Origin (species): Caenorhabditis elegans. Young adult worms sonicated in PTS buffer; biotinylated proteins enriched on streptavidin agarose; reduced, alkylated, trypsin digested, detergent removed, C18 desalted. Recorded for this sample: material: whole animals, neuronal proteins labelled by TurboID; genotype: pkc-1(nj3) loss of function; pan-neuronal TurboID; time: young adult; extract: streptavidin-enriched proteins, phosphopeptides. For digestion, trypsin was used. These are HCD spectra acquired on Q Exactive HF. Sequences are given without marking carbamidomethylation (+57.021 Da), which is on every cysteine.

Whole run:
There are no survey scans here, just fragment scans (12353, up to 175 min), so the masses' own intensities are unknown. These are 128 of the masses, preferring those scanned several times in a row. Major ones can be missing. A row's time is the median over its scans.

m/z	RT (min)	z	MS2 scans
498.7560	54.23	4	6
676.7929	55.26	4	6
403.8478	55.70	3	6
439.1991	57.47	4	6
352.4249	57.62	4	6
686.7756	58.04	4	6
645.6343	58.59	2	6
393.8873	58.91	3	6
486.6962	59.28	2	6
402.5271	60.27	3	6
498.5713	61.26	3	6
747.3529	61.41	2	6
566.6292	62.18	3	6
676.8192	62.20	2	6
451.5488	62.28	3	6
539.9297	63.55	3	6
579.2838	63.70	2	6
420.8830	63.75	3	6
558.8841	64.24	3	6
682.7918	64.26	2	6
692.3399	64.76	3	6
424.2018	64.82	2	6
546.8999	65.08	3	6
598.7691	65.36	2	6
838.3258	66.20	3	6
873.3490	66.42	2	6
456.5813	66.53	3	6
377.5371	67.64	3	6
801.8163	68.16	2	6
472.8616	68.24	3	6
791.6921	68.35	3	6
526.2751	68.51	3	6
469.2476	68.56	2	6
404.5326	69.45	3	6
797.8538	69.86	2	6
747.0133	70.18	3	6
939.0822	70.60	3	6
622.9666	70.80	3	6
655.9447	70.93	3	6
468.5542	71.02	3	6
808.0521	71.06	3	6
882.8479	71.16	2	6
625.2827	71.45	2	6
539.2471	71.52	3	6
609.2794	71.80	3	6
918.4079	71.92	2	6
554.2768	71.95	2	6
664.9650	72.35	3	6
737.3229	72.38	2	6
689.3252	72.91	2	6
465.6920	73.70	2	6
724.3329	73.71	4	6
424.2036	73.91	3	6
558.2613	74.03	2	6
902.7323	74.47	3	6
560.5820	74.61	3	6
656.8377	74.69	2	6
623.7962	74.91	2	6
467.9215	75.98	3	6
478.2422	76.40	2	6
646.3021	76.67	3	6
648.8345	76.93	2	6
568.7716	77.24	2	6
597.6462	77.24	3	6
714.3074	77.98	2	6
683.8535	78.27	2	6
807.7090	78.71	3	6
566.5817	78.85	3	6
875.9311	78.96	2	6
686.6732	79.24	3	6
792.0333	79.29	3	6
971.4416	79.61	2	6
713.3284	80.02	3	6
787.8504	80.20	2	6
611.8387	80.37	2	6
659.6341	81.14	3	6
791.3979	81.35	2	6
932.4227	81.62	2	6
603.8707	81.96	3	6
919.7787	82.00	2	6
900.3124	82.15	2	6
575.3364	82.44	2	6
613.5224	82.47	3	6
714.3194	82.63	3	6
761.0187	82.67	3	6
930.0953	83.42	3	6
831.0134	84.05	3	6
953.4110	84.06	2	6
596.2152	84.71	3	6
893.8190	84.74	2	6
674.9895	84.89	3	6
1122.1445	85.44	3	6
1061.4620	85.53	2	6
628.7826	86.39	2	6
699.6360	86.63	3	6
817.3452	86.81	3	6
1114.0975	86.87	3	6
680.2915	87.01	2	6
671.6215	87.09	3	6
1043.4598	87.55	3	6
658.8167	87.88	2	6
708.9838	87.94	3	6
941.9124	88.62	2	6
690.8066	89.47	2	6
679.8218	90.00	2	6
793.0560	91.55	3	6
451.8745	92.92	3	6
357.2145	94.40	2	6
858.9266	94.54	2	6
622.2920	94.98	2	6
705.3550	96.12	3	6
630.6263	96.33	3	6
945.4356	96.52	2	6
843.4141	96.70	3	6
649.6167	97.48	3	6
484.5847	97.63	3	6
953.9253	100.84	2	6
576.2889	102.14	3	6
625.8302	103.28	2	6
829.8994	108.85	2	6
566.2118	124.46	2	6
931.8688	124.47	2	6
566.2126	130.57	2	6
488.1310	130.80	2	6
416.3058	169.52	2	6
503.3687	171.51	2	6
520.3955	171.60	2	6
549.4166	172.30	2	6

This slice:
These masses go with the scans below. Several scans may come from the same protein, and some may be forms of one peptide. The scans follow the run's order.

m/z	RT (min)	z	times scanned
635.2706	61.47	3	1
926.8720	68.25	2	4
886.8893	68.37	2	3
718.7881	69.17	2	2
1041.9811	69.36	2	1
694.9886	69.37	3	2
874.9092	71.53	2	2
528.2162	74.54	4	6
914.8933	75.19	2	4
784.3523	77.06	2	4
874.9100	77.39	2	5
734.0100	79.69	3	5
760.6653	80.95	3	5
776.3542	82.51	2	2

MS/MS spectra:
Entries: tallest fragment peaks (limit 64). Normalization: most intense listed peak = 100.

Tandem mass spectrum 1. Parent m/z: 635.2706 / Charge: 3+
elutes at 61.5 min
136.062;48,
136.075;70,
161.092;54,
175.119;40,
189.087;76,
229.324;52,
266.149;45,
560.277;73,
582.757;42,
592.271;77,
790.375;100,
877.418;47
Candidates, best first:
  TSATDRS[Phospho]LDSPTNSESR (30%)
  TSATDRSLDS[Phospho]PTNSESR (25%)
  TSAT[Phospho]DRSLDSPTNSESR (25%)
  something else (20%)
From: 1-phosphatidylinositol 4,5-bisphosphate phosphodiesterase gamma plc-3 (plc-3, Q22070)
Identified fragments, taking the likeliest candidate: 790.38 [y7]; 592.27 [y5]; 189.09 [b2]; 161.09 [a2]; 877.42 [y8]; 175.12 [y1]

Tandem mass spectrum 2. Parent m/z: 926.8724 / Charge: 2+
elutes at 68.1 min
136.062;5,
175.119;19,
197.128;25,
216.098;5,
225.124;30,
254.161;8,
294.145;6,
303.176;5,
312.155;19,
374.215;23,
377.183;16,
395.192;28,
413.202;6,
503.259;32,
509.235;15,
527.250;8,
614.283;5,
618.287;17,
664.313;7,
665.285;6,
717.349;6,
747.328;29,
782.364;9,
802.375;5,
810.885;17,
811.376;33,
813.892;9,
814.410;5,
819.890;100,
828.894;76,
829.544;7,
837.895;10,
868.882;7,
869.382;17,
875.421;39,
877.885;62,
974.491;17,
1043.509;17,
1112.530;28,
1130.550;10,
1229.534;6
Candidates, best first:
  [Acetyl]-SLS[Phospho]TNSS[Phospho]VKEDEAQR (50%)
  [Acetyl]-S[Phospho]LSTNSS[Phospho]VKEDEAQR (35%)
  [Acetyl]-SLST[Phospho]NSS[Phospho]VKEDEAQR (15%)
From: Protein kinase C-like 2 (pkc-2, P90980)
Identified fragments, taking the likeliest candidate: 877.89 [parent-H3PO4²⁺]; 875.42 [y7]; 503.26 [y4]; 225.12 [b2-H2O]; 747.33 [y6]; 374.22 [y3]; 312.16 [b3-H3PO4]; 175.12 [y1]; 974.49 [y8]; 618.29 [y5]; 1043.51 [y9-H3PO4]; 1130.55 [y10-H3PO4]; 527.25 [b5-H3PO4]; 413.20 [b4-H3PO4]; 303.18 [y2]; 614.28 [b6-H3PO4]; 216.10 [TN internal]

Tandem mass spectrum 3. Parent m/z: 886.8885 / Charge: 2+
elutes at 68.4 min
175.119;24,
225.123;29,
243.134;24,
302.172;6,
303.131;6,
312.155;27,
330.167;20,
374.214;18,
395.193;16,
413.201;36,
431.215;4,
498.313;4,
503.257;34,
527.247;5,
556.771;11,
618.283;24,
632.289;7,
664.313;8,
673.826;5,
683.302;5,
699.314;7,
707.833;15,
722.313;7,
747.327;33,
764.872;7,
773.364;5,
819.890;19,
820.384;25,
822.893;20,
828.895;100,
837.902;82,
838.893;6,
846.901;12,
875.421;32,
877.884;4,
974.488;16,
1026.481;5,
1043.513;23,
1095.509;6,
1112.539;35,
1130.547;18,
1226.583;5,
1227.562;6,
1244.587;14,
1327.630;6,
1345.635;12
Candidates, best first:
  [Acetyl]-SLSTNSS[Phospho]VKEDEAQR (99%)
From: Protein kinase C-like 2 (pkc-2, P90980)
Identified fragments: 837.90 [parent-H3PO4²⁺]; 413.20 [b4-H2O]; 503.26 [y4]; 747.33 [y6]; 875.42 [y7]; 225.12 [b2-H2O]; 312.16 [b3-H2O]; 243.13 [b2]; 618.28 [y5]; 175.12 [y1]; 1043.51 [y9-H3PO4]; 330.17 [b3]; 374.21 [y3]; 1130.55 [y10-H3PO4]; 974.49 [y8]; 1244.59 [y11-H3PO4]; 1345.64 [y12-H3PO4]; 632.29 [b6]; 722.31 [y12²⁺]; 303.13 [STN internal]; 302.17 [a3]; 527.25 [b5-H2O]; 877.88 [parent-H2O²⁺]; 431.22 [b4]

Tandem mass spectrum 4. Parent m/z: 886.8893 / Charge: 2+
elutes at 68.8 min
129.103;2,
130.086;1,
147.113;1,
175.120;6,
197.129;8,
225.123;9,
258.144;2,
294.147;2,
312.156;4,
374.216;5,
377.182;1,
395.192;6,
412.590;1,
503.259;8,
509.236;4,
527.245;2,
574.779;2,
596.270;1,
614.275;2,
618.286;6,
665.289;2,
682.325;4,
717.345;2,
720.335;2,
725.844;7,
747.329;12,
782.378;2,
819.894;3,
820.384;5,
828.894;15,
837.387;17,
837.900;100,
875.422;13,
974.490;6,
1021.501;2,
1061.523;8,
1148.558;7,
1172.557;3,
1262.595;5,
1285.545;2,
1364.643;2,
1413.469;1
Same precursor as scan 3 and at about the same time. A modification may sit on another residue here, which would move the fragments between the two sites. Shared peaks include scan 3's y1, y3, y4, y5, y6, y7 and y8.
Candidates, best first:
  [Acetyl]-S[Phospho]LSTNSSVKEDEAQR (98%)
From: Protein kinase C-like 2 (pkc-2, P90980)
Identified fragments: 837.90 [parent-H3PO4²⁺]; 875.42 [y7]; 747.33 [y6]; 225.12 [b2-H3PO4]; 503.26 [y4]; 1061.52 [y9]; 1148.56 [y10]; 725.84 [y13²⁺]; 618.29 [y5]; 175.12 [y1]; 974.49 [y8]; 374.22 [y3]; 1262.60 [y11]; 682.33 [y12²⁺]; 312.16 [b3-H3PO4]; 1172.56 [b11-H3PO4]; 614.28 [b6-H3PO4]; 258.14 [KE internal]; 782.38 [y14²⁺]; 574.78 [y10²⁺]; 527.25 [b5-H3PO4]

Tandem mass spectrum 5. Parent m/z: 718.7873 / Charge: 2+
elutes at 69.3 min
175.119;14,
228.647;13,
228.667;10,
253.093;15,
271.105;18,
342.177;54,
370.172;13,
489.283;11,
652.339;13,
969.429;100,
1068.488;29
Candidates, best first:
  S[Phospho]NSVSDDYSVQR (55%)
  SNS[Phospho]VSDDYSVQR (35%)
From: Leucine carboxyl methyltransferase 1 (lcmt-1, P46554)
Identified fragments, taking the likeliest candidate: 969.43 [y8]; 1068.49 [y9]; 271.11 [b3-H3PO4]; 175.12 [y1]; 652.34 [y5]; 370.17 [b4-H3PO4]; 489.28 [y4]

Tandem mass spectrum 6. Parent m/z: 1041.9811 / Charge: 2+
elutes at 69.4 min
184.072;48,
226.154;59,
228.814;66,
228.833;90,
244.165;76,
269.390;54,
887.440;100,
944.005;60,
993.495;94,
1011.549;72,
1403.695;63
Candidates, best first:
  AAS[Phospho]PVSSPKS[Phospho]PVIQDQSPK (50%)
  AASPVSS[Phospho]PKS[Phospho]PVIQDQSPK (5%)
  something else (45%)
From: Protein Phosphatase Four Regulatory subunit (ppfr-2, P91198), if the peptide is right
Identified fragments, taking the likeliest candidate: 887.44 [y16²⁺]; 244.17 [y2]; 1011.55 [y9]; 1403.70 [y12]; 226.15 [y2-H2O]

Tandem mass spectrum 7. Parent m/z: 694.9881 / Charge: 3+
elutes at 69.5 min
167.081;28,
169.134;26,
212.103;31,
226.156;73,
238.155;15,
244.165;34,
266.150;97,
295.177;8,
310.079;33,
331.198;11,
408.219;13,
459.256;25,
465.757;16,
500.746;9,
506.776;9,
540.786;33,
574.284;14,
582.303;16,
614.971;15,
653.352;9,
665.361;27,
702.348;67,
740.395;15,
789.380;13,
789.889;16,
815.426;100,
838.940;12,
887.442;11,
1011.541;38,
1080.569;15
Candidates, best first:
  AAS[Phospho]PVSSPKS[Phospho]PVIQDQSPK (95%)
From: Protein Phosphatase Four Regulatory subunit (ppfr-2, P91198)
Identified fragments: 815.43 [y7]; 226.16 [y2-H2O]; 702.35 [y6]; 1011.54 [y9]; 244.17 [y2]; 540.79 [y10-H3PO4²⁺]; 310.08 [b3]; 212.10 [b3-H3PO4]; 459.26 [y4]; 1080.57 [y10-H3PO4]; 740.40 [y14-H3PO4²⁺]; 574.28 [y5]; 789.38 [y14²⁺]; 408.22 [y7²⁺]; 331.20 [y3]; 887.44 [y16²⁺]

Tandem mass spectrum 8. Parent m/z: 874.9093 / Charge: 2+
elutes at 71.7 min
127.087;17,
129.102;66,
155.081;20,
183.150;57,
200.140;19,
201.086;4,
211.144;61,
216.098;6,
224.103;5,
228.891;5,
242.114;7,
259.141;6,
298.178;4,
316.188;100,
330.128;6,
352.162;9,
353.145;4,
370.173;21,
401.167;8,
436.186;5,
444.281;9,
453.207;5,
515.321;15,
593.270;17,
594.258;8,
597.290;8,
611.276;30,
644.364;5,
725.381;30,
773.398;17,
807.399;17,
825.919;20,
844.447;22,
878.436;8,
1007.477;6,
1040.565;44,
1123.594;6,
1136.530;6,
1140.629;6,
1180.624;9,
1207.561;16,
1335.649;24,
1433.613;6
Candidates, best first:
  GPSQTGT[Phospho]PVAEEAKPIS (95%)
From: Uncharacterized protein F13E6.1 (F13E6.1, P55326)
Identified fragments: 316.19 [y3]; 211.14 [PI internal]; 183.15 [PI-CO internal]; 1040.57 [y10]; 611.28 [b7-H3PO4]; 1335.65 [b14-H3PO4]; 844.45 [y8]; 370.17 [b4]; 155.08 [b2]; 825.92 [parent-H3PO4²⁺]; 200.14 [AK internal]; 773.40 [y7]; 127.09 [a2]; 807.40 [b9-H3PO4]; 1207.56 [b13-H3PO4]; 515.32 [y5]; 352.16 [b4-H2O]; 1180.62 [y12-H3PO4]; 444.28 [y4]; 878.44 [b10-H3PO4]; 597.29 [PVAEEA internal]; 401.17 [AEEA internal]; 242.11 [b3]; 1007.48 [b11-H3PO4]; 1123.59 [y11-H3PO4]; 330.13 [AEE internal]; 1136.53 [b12-H3PO4]; 216.10 [SQ internal]; 1433.61 [b14]; 453.21 [b5-H2O]; 224.10 [b3-H2O]; 644.36 [y6]; 201.09 [AE internal]; 353.15 [b4-NH3]; 298.18 [y3-H2O]

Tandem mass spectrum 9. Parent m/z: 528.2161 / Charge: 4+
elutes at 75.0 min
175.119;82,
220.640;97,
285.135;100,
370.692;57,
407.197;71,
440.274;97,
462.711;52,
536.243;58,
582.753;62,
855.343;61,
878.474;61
Candidates, best first:
  FHT[Phospho]LESDEEEEEDHKR (50%)
  FHTLES[Phospho]DEEEEEDHKR (40%)
From: GYF domain-containing protein (teg-1, Q9NAH3)
Identified fragments, taking the likeliest candidate: 285.14 [b2]; 220.64 [y3²⁺]; 440.27 [y3]; 175.12 [y1]; 407.20 [y6²⁺]; 536.24 [y8²⁺]; 462.71 [y7-H2O²⁺]

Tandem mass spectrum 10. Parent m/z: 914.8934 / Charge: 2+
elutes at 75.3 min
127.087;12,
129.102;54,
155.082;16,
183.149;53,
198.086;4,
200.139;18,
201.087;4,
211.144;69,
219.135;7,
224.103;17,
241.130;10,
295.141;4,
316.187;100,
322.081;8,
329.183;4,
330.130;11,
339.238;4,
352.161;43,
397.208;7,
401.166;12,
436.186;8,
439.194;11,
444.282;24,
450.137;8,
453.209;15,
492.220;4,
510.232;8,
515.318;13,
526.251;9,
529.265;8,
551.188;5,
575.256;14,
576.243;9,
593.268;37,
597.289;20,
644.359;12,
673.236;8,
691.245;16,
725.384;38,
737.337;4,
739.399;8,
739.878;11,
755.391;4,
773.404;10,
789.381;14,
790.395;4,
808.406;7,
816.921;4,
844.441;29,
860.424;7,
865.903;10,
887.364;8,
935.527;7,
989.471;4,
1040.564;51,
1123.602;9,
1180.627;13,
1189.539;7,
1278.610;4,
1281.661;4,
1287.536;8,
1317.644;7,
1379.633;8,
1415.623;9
Compared with scan 8, this peptide measures about 79.97 Da heavier. Recurring here: that scan's b2, y3, y4, y5, y6, y7, y8 and y10. Moved by the same mass: that scan's b3 to 322.08, b4 to 450.14.
Candidates, best first:
  GPS[Phospho]QTGT[Phospho]PVAEEAKPIS (99%)
From: Uncharacterized protein F13E6.1 (F13E6.1, P55326)
Identified fragments: 316.19 [y3]; 211.14 [PI internal]; 183.15 [PI-CO internal]; 1040.56 [y10]; 352.16 [b4-H3PO4]; 844.44 [y8]; 444.28 [y4]; 597.29 [PVAEEA internal]; 200.14 [AK internal]; 224.10 [b3-H3PO4]; 155.08 [b2]; 691.25 [b7-H3PO4]; 453.21 [b5-H3PO4]; 1180.63 [y12-H3PO4]; 515.32 [y5]; 127.09 [a2]; 401.17 [AEEA internal]; 644.36 [y6]; 330.13 [AEE internal]; 865.90 [parent-H3PO4²⁺]; 773.40 [y7]; 1415.62 [b14-H3PO4]; 1123.60 [y11-H3PO4]; 526.25 [PVAEE internal]; 510.23 [b6-H3PO4]; 1287.54 [b13-H3PO4]; 887.36 [b9-H3PO4]; 450.14 [b4]; 322.08 [b3]; 1379.63 [y13]; 397.21 [PVAE internal]; 219.14 [y2]; 551.19 [b5]; 329.18 [EAK internal]; 339.24 [KPI internal]; 755.39 [y7-H2O]; 201.09 [AE internal]; 1278.61 [y12]; 1281.66 [y13-H3PO4]

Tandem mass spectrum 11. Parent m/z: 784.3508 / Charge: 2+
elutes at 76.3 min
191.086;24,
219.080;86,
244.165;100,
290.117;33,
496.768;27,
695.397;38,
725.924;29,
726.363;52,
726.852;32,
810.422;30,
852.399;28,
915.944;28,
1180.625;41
Candidates, best first:
  M[Oxidation]AASTS[Phospho]IDHLAGAAR (55%)
  M[Oxidation]AAST[Phospho]SIDHLAGAAR (20%)
  M[Oxidation]AAS[Phospho]TSIDHLAGAAR (10%)
From: Uncharacterized protein F13E6.1 (F13E6.1, P55326)
Identified fragments, taking the likeliest candidate: 219.08 [b2]; 1180.63 [y12-H3PO4]; 695.40 [y7]; 290.12 [b3]; 810.42 [y8]; 496.77 [y10-H3PO4²⁺]; 191.09 [a2]

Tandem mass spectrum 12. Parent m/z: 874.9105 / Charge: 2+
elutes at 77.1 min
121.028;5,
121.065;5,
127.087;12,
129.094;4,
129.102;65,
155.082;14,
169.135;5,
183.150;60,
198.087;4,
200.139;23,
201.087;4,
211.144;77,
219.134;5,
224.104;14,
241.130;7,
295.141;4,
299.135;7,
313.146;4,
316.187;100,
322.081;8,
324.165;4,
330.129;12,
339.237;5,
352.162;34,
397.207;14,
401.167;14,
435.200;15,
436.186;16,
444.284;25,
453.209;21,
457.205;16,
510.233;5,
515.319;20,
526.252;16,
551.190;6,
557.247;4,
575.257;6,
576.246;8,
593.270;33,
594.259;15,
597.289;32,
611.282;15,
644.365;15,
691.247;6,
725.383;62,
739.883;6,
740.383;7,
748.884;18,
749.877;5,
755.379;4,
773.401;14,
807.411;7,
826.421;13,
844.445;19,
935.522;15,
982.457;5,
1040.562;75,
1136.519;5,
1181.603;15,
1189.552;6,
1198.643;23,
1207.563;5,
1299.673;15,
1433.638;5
Same precursor as scan 8, but 5 min later. A modification may sit on another residue here, which would move the fragments between the two sites. Recurring here: that scan's b14, y3, y4, y5, y6, y7, y8 and y10.
Candidates, best first:
  GPS[Phospho]QTGTPVAEEAKPIS (99%)
From: Uncharacterized protein F13E6.1 (F13E6.1, P55326)
Identified fragments: 316.19 [y3]; 211.14 [PI internal]; 1040.56 [y10]; 183.15 [PI-CO internal]; 352.16 [b4-H3PO4]; 597.29 [PVAEEA internal]; 444.28 [y4]; 1198.64 [y12]; 200.14 [AK internal]; 453.21 [b5-H3PO4]; 515.32 [y5]; 844.45 [y8]; 748.88 [y15-H3PO4²⁺]; 526.25 [PVAEE internal]; 1299.67 [y13]; 611.28 [b7-H3PO4]; 1181.60 [y12-NH3]; 644.37 [y6]; 224.10 [b3-H3PO4]; 155.08 [b2]; 401.17 [AEEA internal]; 773.40 [y7]; 397.21 [PVAE internal]; 826.42 [y8-H2O]; 127.09 [a2]; 330.13 [AEE internal]; 322.08 [b3]; 807.41 [b9-H3PO4]; 551.19 [b5]; 691.25 [b7-H2O]; 1433.64 [b14]; 510.23 [b6-H3PO4]; 339.24 [KPI internal]; 219.13 [y2]; 1207.56 [b13-H3PO4]; 1136.52 [b12-H3PO4]; 201.09 [AE internal]

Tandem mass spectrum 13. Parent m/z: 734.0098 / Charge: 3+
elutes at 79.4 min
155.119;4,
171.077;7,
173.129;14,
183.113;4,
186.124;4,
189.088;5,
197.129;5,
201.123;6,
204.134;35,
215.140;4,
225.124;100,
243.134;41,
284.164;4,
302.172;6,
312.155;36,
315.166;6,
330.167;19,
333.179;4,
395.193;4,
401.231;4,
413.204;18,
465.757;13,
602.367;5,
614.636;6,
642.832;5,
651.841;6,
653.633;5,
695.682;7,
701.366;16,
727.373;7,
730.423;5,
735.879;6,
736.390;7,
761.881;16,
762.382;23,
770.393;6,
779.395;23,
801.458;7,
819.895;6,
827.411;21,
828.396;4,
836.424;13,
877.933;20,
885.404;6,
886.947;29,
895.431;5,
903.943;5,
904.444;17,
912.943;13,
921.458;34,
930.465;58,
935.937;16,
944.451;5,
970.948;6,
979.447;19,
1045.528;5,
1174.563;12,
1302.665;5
Relative to scan 4, this peptide measures about 427.24 Da heavier. Moved by the same mass: scan 4's y1 to 602.37 (y5 here), y3 to 801.46 (y7 here), y5 to 1045.53 (y9 here), y6 to 1174.56 (y10 here), y7 to 1302.67 (y11 here).
Candidates, best first:
  [Acetyl]-SLSTNSS[Phospho]VKEDEAQRIEGK (90%)
  [Acetyl]-SLSTNS[Phospho]SVKEDEAQRIEGK (5%)
From: Protein kinase C-like 2 (pkc-2, P90980)
Identified fragments, taking the likeliest candidate: 225.12 [b2-H2O]; 930.47 [y17-H3PO4²⁺]; 243.13 [b2]; 312.16 [b3-H2O]; 204.13 [y2]; 886.95 [y16-H3PO4²⁺]; 779.40 [y14-H3PO4²⁺]; 979.45 [y17²⁺]; 330.17 [b3]; 413.20 [b4-H2O]; 701.37 [y12²⁺]; 935.94 [y16²⁺]; 173.13 [LS-CO internal]; 465.76 [y8²⁺]; 836.42 [y15-H3PO4²⁺]; 1174.56 [y10]; 801.46 [y7]; 171.08 [ST-H2O internal]; 651.84 [y11²⁺]; 201.12 [LS internal]; 885.40 [y15²⁺]; 315.17 [y3-H2O]; 302.17 [a3]; 735.88 [y13-H3PO4²⁺]; 970.95 [y17-NH3²⁺]; 1045.53 [y9]; 730.42 [y6]; 1302.67 [y11]; 602.37 [y5]; 642.83 [y11-H2O²⁺]; 189.09 [ST internal]; 333.18 [y3]; 828.40 [y14²⁺]; 183.11 [LS-H2O internal]; 401.23 [y7²⁺]; 215.14 [a2]; 186.12 [y2-H2O]

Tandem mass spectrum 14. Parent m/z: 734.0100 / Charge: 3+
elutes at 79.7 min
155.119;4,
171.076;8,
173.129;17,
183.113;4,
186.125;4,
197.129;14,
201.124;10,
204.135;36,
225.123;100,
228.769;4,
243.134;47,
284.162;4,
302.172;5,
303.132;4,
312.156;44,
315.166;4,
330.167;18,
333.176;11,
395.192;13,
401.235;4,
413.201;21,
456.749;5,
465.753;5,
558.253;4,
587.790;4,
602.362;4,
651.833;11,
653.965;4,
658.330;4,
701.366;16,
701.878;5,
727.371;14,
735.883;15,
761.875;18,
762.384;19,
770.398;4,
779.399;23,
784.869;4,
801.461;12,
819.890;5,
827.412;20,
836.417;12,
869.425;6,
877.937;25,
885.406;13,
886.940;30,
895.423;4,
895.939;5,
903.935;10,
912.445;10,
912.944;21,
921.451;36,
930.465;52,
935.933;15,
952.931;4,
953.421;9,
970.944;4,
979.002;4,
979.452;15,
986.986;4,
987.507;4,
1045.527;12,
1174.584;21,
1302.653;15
Same precursor as scan 13 and at about the same time. Recurring here: scan 13's y9, y10, y11, y11²⁺, y12²⁺, y15²⁺, y16²⁺ and y17²⁺.
Candidates, best first:
  [Acetyl]-SLSTNSS[Phospho]VKEDEAQRIEGK (98%)
From: Protein kinase C-like 2 (pkc-2, P90980)
Identified fragments: 225.12 [b2-H2O]; 930.47 [y17-H3PO4²⁺]; 243.13 [b2]; 312.16 [b3-H2O]; 204.14 [y2]; 886.94 [y16-H3PO4²⁺]; 779.40 [y14-H3PO4²⁺]; 413.20 [b4-H2O]; 1174.58 [y10]; 330.17 [b3]; 173.13 [LS-CO internal]; 701.37 [y12²⁺]; 979.45 [y17²⁺]; 735.88 [y13-H3PO4²⁺]; 1302.65 [y11]; 935.93 [y16²⁺]; 885.41 [y15²⁺]; 1045.53 [y9]; 836.42 [y15-H3PO4²⁺]; 801.46 [y7]; 651.83 [y11²⁺]; 333.18 [y3]; 201.12 [LS internal]; 302.17 [a3]; 465.75 [y8²⁺]; 456.75 [y8-H2O²⁺]; 602.36 [y5]; 186.13 [y2-H2O]; 401.24 [y7²⁺]; 970.94 [y17-NH3²⁺]; 183.11 [LS-H2O internal]; 784.87 [y13²⁺]; 587.79 [y10²⁺]; 303.13 [STN internal]; 315.17 [y3-H2O]

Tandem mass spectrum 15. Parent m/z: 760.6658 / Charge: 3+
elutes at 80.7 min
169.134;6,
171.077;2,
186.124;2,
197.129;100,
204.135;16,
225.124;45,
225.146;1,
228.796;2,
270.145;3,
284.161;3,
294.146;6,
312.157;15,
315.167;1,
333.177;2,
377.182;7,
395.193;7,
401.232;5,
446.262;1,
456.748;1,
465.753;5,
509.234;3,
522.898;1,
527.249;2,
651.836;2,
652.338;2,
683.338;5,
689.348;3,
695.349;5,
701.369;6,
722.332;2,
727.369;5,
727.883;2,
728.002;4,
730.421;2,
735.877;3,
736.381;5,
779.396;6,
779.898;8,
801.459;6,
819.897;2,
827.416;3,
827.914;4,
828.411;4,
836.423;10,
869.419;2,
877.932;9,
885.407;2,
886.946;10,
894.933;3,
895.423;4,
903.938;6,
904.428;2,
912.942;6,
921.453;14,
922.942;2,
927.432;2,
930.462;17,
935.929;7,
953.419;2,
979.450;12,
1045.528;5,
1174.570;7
Relative to scan 14, the neutral mass is about 79.97 Da heavier. Shared peaks include scan 14's y8²⁺, y9, y10, y11²⁺, y12²⁺, y15²⁺, y16²⁺ and y17²⁺.
Candidates, best first:
  [Acetyl]-S[Phospho]LSTNSS[Phospho]VKEDEAQRIEGK (80%)
  [Acetyl]-S[Phospho]LSTNS[Phospho]SVKEDEAQRIEGK (15%)
  [Acetyl]-SLS[Phospho]TNSS[Phospho]VKEDEAQRIEGK (5%)
From: Protein kinase C-like 2 (pkc-2, P90980)
Identified fragments, taking the likeliest candidate: 225.12 [b2-H3PO4]; 930.46 [y17-H3PO4²⁺]; 204.14 [y2]; 312.16 [b3-H3PO4]; 979.45 [y17²⁺]; 886.95 [y16-H3PO4²⁺]; 836.42 [y15-H3PO4²⁺]; 779.90 [y14-H3PO4²⁺+i]; 935.93 [y16²⁺]; 1174.57 [y10]; 779.40 [y14-H3PO4²⁺]; 801.46 [y7]; 701.37 [y12²⁺]; 1045.53 [y9]; 736.38 [y13-H3PO4²⁺+i]; 401.23 [y7²⁺]; 465.75 [y8²⁺]; 728.00 [parent-H3PO4³⁺]; 735.88 [y13-H3PO4²⁺]; 652.34 [y11²⁺+i]; 527.25 [b5-H3PO4]; 730.42 [y6]; 651.84 [y11²⁺]; 333.18 [y3]; 885.41 [y15²⁺]; 186.12 [y2-H2O]; 446.26 [y4]; 456.75 [y8-H2O²⁺]; 315.17 [y3-H2O]

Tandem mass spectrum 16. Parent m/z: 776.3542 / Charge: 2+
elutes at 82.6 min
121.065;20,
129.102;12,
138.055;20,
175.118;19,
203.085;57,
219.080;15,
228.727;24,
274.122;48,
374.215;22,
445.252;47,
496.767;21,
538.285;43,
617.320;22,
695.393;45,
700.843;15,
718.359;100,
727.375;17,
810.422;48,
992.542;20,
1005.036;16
Candidates, best first:
  MAASTS[Phospho]IDHLAGAAR (90%)
From: Uncharacterized protein F13E6.1 (F13E6.1, P55326)
Identified fragments: 203.09 [b2]; 810.42 [y8]; 274.12 [b3]; 445.25 [y5]; 695.39 [y7]; 374.22 [y4]; 496.77 [y10-H3PO4²⁺]; 175.12 [y1]

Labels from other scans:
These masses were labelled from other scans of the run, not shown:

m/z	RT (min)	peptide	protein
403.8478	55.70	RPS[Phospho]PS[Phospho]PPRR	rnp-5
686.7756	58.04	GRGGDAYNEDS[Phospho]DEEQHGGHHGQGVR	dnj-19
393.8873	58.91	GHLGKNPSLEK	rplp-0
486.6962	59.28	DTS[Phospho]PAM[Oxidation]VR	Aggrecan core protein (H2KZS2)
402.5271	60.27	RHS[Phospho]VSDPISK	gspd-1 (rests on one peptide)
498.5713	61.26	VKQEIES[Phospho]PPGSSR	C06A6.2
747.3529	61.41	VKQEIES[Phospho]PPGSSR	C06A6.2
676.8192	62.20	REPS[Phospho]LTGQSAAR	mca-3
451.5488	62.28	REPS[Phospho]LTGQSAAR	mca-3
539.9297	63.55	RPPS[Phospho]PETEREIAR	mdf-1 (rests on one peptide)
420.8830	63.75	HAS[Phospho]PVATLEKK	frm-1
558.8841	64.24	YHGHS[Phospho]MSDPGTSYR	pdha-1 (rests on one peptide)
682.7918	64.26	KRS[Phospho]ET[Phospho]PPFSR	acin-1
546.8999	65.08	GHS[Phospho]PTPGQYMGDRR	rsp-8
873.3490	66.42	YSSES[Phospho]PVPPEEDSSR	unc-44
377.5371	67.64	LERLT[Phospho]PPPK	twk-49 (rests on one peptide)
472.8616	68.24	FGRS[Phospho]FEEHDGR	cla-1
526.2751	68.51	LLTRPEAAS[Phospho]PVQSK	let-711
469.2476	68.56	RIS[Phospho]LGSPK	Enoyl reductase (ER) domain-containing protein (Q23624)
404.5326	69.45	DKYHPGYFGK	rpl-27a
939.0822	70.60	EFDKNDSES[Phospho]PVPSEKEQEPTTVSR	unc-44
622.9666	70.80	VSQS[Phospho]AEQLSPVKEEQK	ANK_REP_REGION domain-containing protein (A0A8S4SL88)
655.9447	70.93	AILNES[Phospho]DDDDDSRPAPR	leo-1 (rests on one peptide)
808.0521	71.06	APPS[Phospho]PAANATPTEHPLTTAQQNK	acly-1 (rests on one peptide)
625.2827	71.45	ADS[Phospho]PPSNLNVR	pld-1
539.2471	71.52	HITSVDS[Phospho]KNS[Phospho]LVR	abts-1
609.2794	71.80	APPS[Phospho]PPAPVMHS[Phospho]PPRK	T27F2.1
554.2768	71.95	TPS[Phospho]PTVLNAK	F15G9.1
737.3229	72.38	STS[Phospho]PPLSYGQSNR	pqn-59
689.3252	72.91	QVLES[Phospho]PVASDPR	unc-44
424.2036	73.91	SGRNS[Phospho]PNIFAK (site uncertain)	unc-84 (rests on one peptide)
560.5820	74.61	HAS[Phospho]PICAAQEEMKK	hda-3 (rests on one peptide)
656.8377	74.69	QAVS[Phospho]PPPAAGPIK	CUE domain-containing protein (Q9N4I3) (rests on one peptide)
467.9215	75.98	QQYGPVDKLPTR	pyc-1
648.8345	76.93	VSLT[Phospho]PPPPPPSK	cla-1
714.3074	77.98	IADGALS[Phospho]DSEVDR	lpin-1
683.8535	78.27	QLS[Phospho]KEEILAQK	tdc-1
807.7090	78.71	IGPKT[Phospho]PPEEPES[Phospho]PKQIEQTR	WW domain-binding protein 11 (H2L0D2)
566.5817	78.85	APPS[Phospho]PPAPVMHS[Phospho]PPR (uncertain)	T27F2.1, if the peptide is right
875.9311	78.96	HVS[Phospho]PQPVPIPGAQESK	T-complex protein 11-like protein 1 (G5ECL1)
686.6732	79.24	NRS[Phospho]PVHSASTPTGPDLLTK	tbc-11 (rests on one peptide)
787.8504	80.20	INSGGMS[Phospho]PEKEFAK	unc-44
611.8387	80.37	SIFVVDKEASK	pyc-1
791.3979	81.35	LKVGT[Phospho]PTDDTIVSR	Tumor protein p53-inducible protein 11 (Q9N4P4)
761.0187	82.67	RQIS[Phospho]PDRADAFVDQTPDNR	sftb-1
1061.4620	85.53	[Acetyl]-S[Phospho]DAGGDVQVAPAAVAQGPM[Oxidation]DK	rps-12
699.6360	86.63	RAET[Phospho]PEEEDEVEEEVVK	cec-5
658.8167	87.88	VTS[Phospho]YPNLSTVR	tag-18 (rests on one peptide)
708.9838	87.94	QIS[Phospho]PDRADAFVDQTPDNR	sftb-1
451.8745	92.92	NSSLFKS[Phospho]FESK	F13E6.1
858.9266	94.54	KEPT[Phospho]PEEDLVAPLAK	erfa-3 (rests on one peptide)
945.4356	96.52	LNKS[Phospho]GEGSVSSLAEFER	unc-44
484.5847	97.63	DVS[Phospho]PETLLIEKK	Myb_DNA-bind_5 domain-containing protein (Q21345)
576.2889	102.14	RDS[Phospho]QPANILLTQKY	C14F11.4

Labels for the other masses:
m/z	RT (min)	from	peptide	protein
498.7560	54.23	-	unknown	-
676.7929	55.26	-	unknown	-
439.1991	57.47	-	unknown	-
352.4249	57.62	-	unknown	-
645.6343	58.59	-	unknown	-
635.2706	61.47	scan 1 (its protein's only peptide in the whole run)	TSATDRS[Phospho]LDSPTNSESR (site uncertain)	plc-3 (rests on one peptide)
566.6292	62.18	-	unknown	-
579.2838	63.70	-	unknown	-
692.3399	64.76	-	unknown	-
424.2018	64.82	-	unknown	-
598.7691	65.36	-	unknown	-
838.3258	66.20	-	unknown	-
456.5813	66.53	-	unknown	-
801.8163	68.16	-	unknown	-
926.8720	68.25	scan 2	[Acetyl]-SLS[Phospho]TNSS[Phospho]VKEDEAQR (site uncertain)	pkc-2
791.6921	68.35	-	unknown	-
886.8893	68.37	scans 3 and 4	[Acetyl]-SLSTNSS[Phospho]VKEDEAQR	pkc-2
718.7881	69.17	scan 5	S[Phospho]NSVSDDYSVQR (site uncertain)	lcmt-1
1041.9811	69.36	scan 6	AAS[Phospho]PVSSPKS[Phospho]PVIQDQSPK (only a guess)	ppfr-2, if the peptide is right
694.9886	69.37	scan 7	AAS[Phospho]PVSSPKS[Phospho]PVIQDQSPK	ppfr-2
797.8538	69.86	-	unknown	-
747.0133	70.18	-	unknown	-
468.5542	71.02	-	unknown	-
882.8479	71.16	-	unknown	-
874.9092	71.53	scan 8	GPSQTGT[Phospho]PVAEEAKPIS	F13E6.1
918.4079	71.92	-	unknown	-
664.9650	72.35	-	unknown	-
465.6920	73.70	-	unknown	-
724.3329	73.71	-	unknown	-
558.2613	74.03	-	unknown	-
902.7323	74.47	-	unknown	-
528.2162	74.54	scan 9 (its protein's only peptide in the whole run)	FHT[Phospho]LESDEEEEEDHKR (site uncertain)	teg-1 (rests on one peptide)
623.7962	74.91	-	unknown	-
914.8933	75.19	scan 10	GPS[Phospho]QTGT[Phospho]PVAEEAKPIS	F13E6.1
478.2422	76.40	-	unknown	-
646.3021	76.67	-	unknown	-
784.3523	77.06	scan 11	M[Oxidation]AASTS[Phospho]IDHLAGAAR (site uncertain)	F13E6.1
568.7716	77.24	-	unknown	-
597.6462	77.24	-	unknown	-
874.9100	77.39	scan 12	GPS[Phospho]QTGTPVAEEAKPIS	F13E6.1
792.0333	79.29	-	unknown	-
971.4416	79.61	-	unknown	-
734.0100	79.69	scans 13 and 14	[Acetyl]-SLSTNSS[Phospho]VKEDEAQRIEGK	pkc-2
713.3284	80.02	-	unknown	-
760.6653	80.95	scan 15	[Acetyl]-S[Phospho]LSTNSS[Phospho]VKEDEAQRIEGK (site uncertain)	pkc-2
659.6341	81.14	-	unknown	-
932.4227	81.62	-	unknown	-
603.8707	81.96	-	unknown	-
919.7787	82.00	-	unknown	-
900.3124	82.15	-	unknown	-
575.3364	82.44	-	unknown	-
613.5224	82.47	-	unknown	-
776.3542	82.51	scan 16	MAASTS[Phospho]IDHLAGAAR	F13E6.1
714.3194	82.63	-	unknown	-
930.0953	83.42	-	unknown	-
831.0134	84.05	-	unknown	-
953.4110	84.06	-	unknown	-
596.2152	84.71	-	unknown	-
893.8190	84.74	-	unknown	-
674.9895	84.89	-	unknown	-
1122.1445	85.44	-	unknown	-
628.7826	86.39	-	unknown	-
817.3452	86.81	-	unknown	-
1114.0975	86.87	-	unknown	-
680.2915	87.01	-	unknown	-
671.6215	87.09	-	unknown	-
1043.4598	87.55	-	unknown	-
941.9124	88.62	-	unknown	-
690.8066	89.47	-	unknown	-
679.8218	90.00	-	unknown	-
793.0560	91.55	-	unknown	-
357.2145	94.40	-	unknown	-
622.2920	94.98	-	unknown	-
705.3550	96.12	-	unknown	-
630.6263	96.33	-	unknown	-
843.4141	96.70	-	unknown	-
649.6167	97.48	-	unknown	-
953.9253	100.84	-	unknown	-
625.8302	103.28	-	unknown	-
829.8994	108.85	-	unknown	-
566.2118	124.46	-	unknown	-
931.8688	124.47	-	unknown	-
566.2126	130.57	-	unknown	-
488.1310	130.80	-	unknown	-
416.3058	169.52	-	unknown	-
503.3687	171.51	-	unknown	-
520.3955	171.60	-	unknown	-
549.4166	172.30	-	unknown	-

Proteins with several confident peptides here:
- Scans 2, 3, 4, 13, 14 and 15: 2 peptides of Protein kinase C-like 2 (pkc-2, P90980). These scans cover residues 2-20 of its 682 residues.
- Scans 8, 10, 11, 12 and 16: 2 peptides of Uncharacterized protein F13E6.1 (F13E6.1, P55326). These scans cover residues 164-195 of its 195 residues.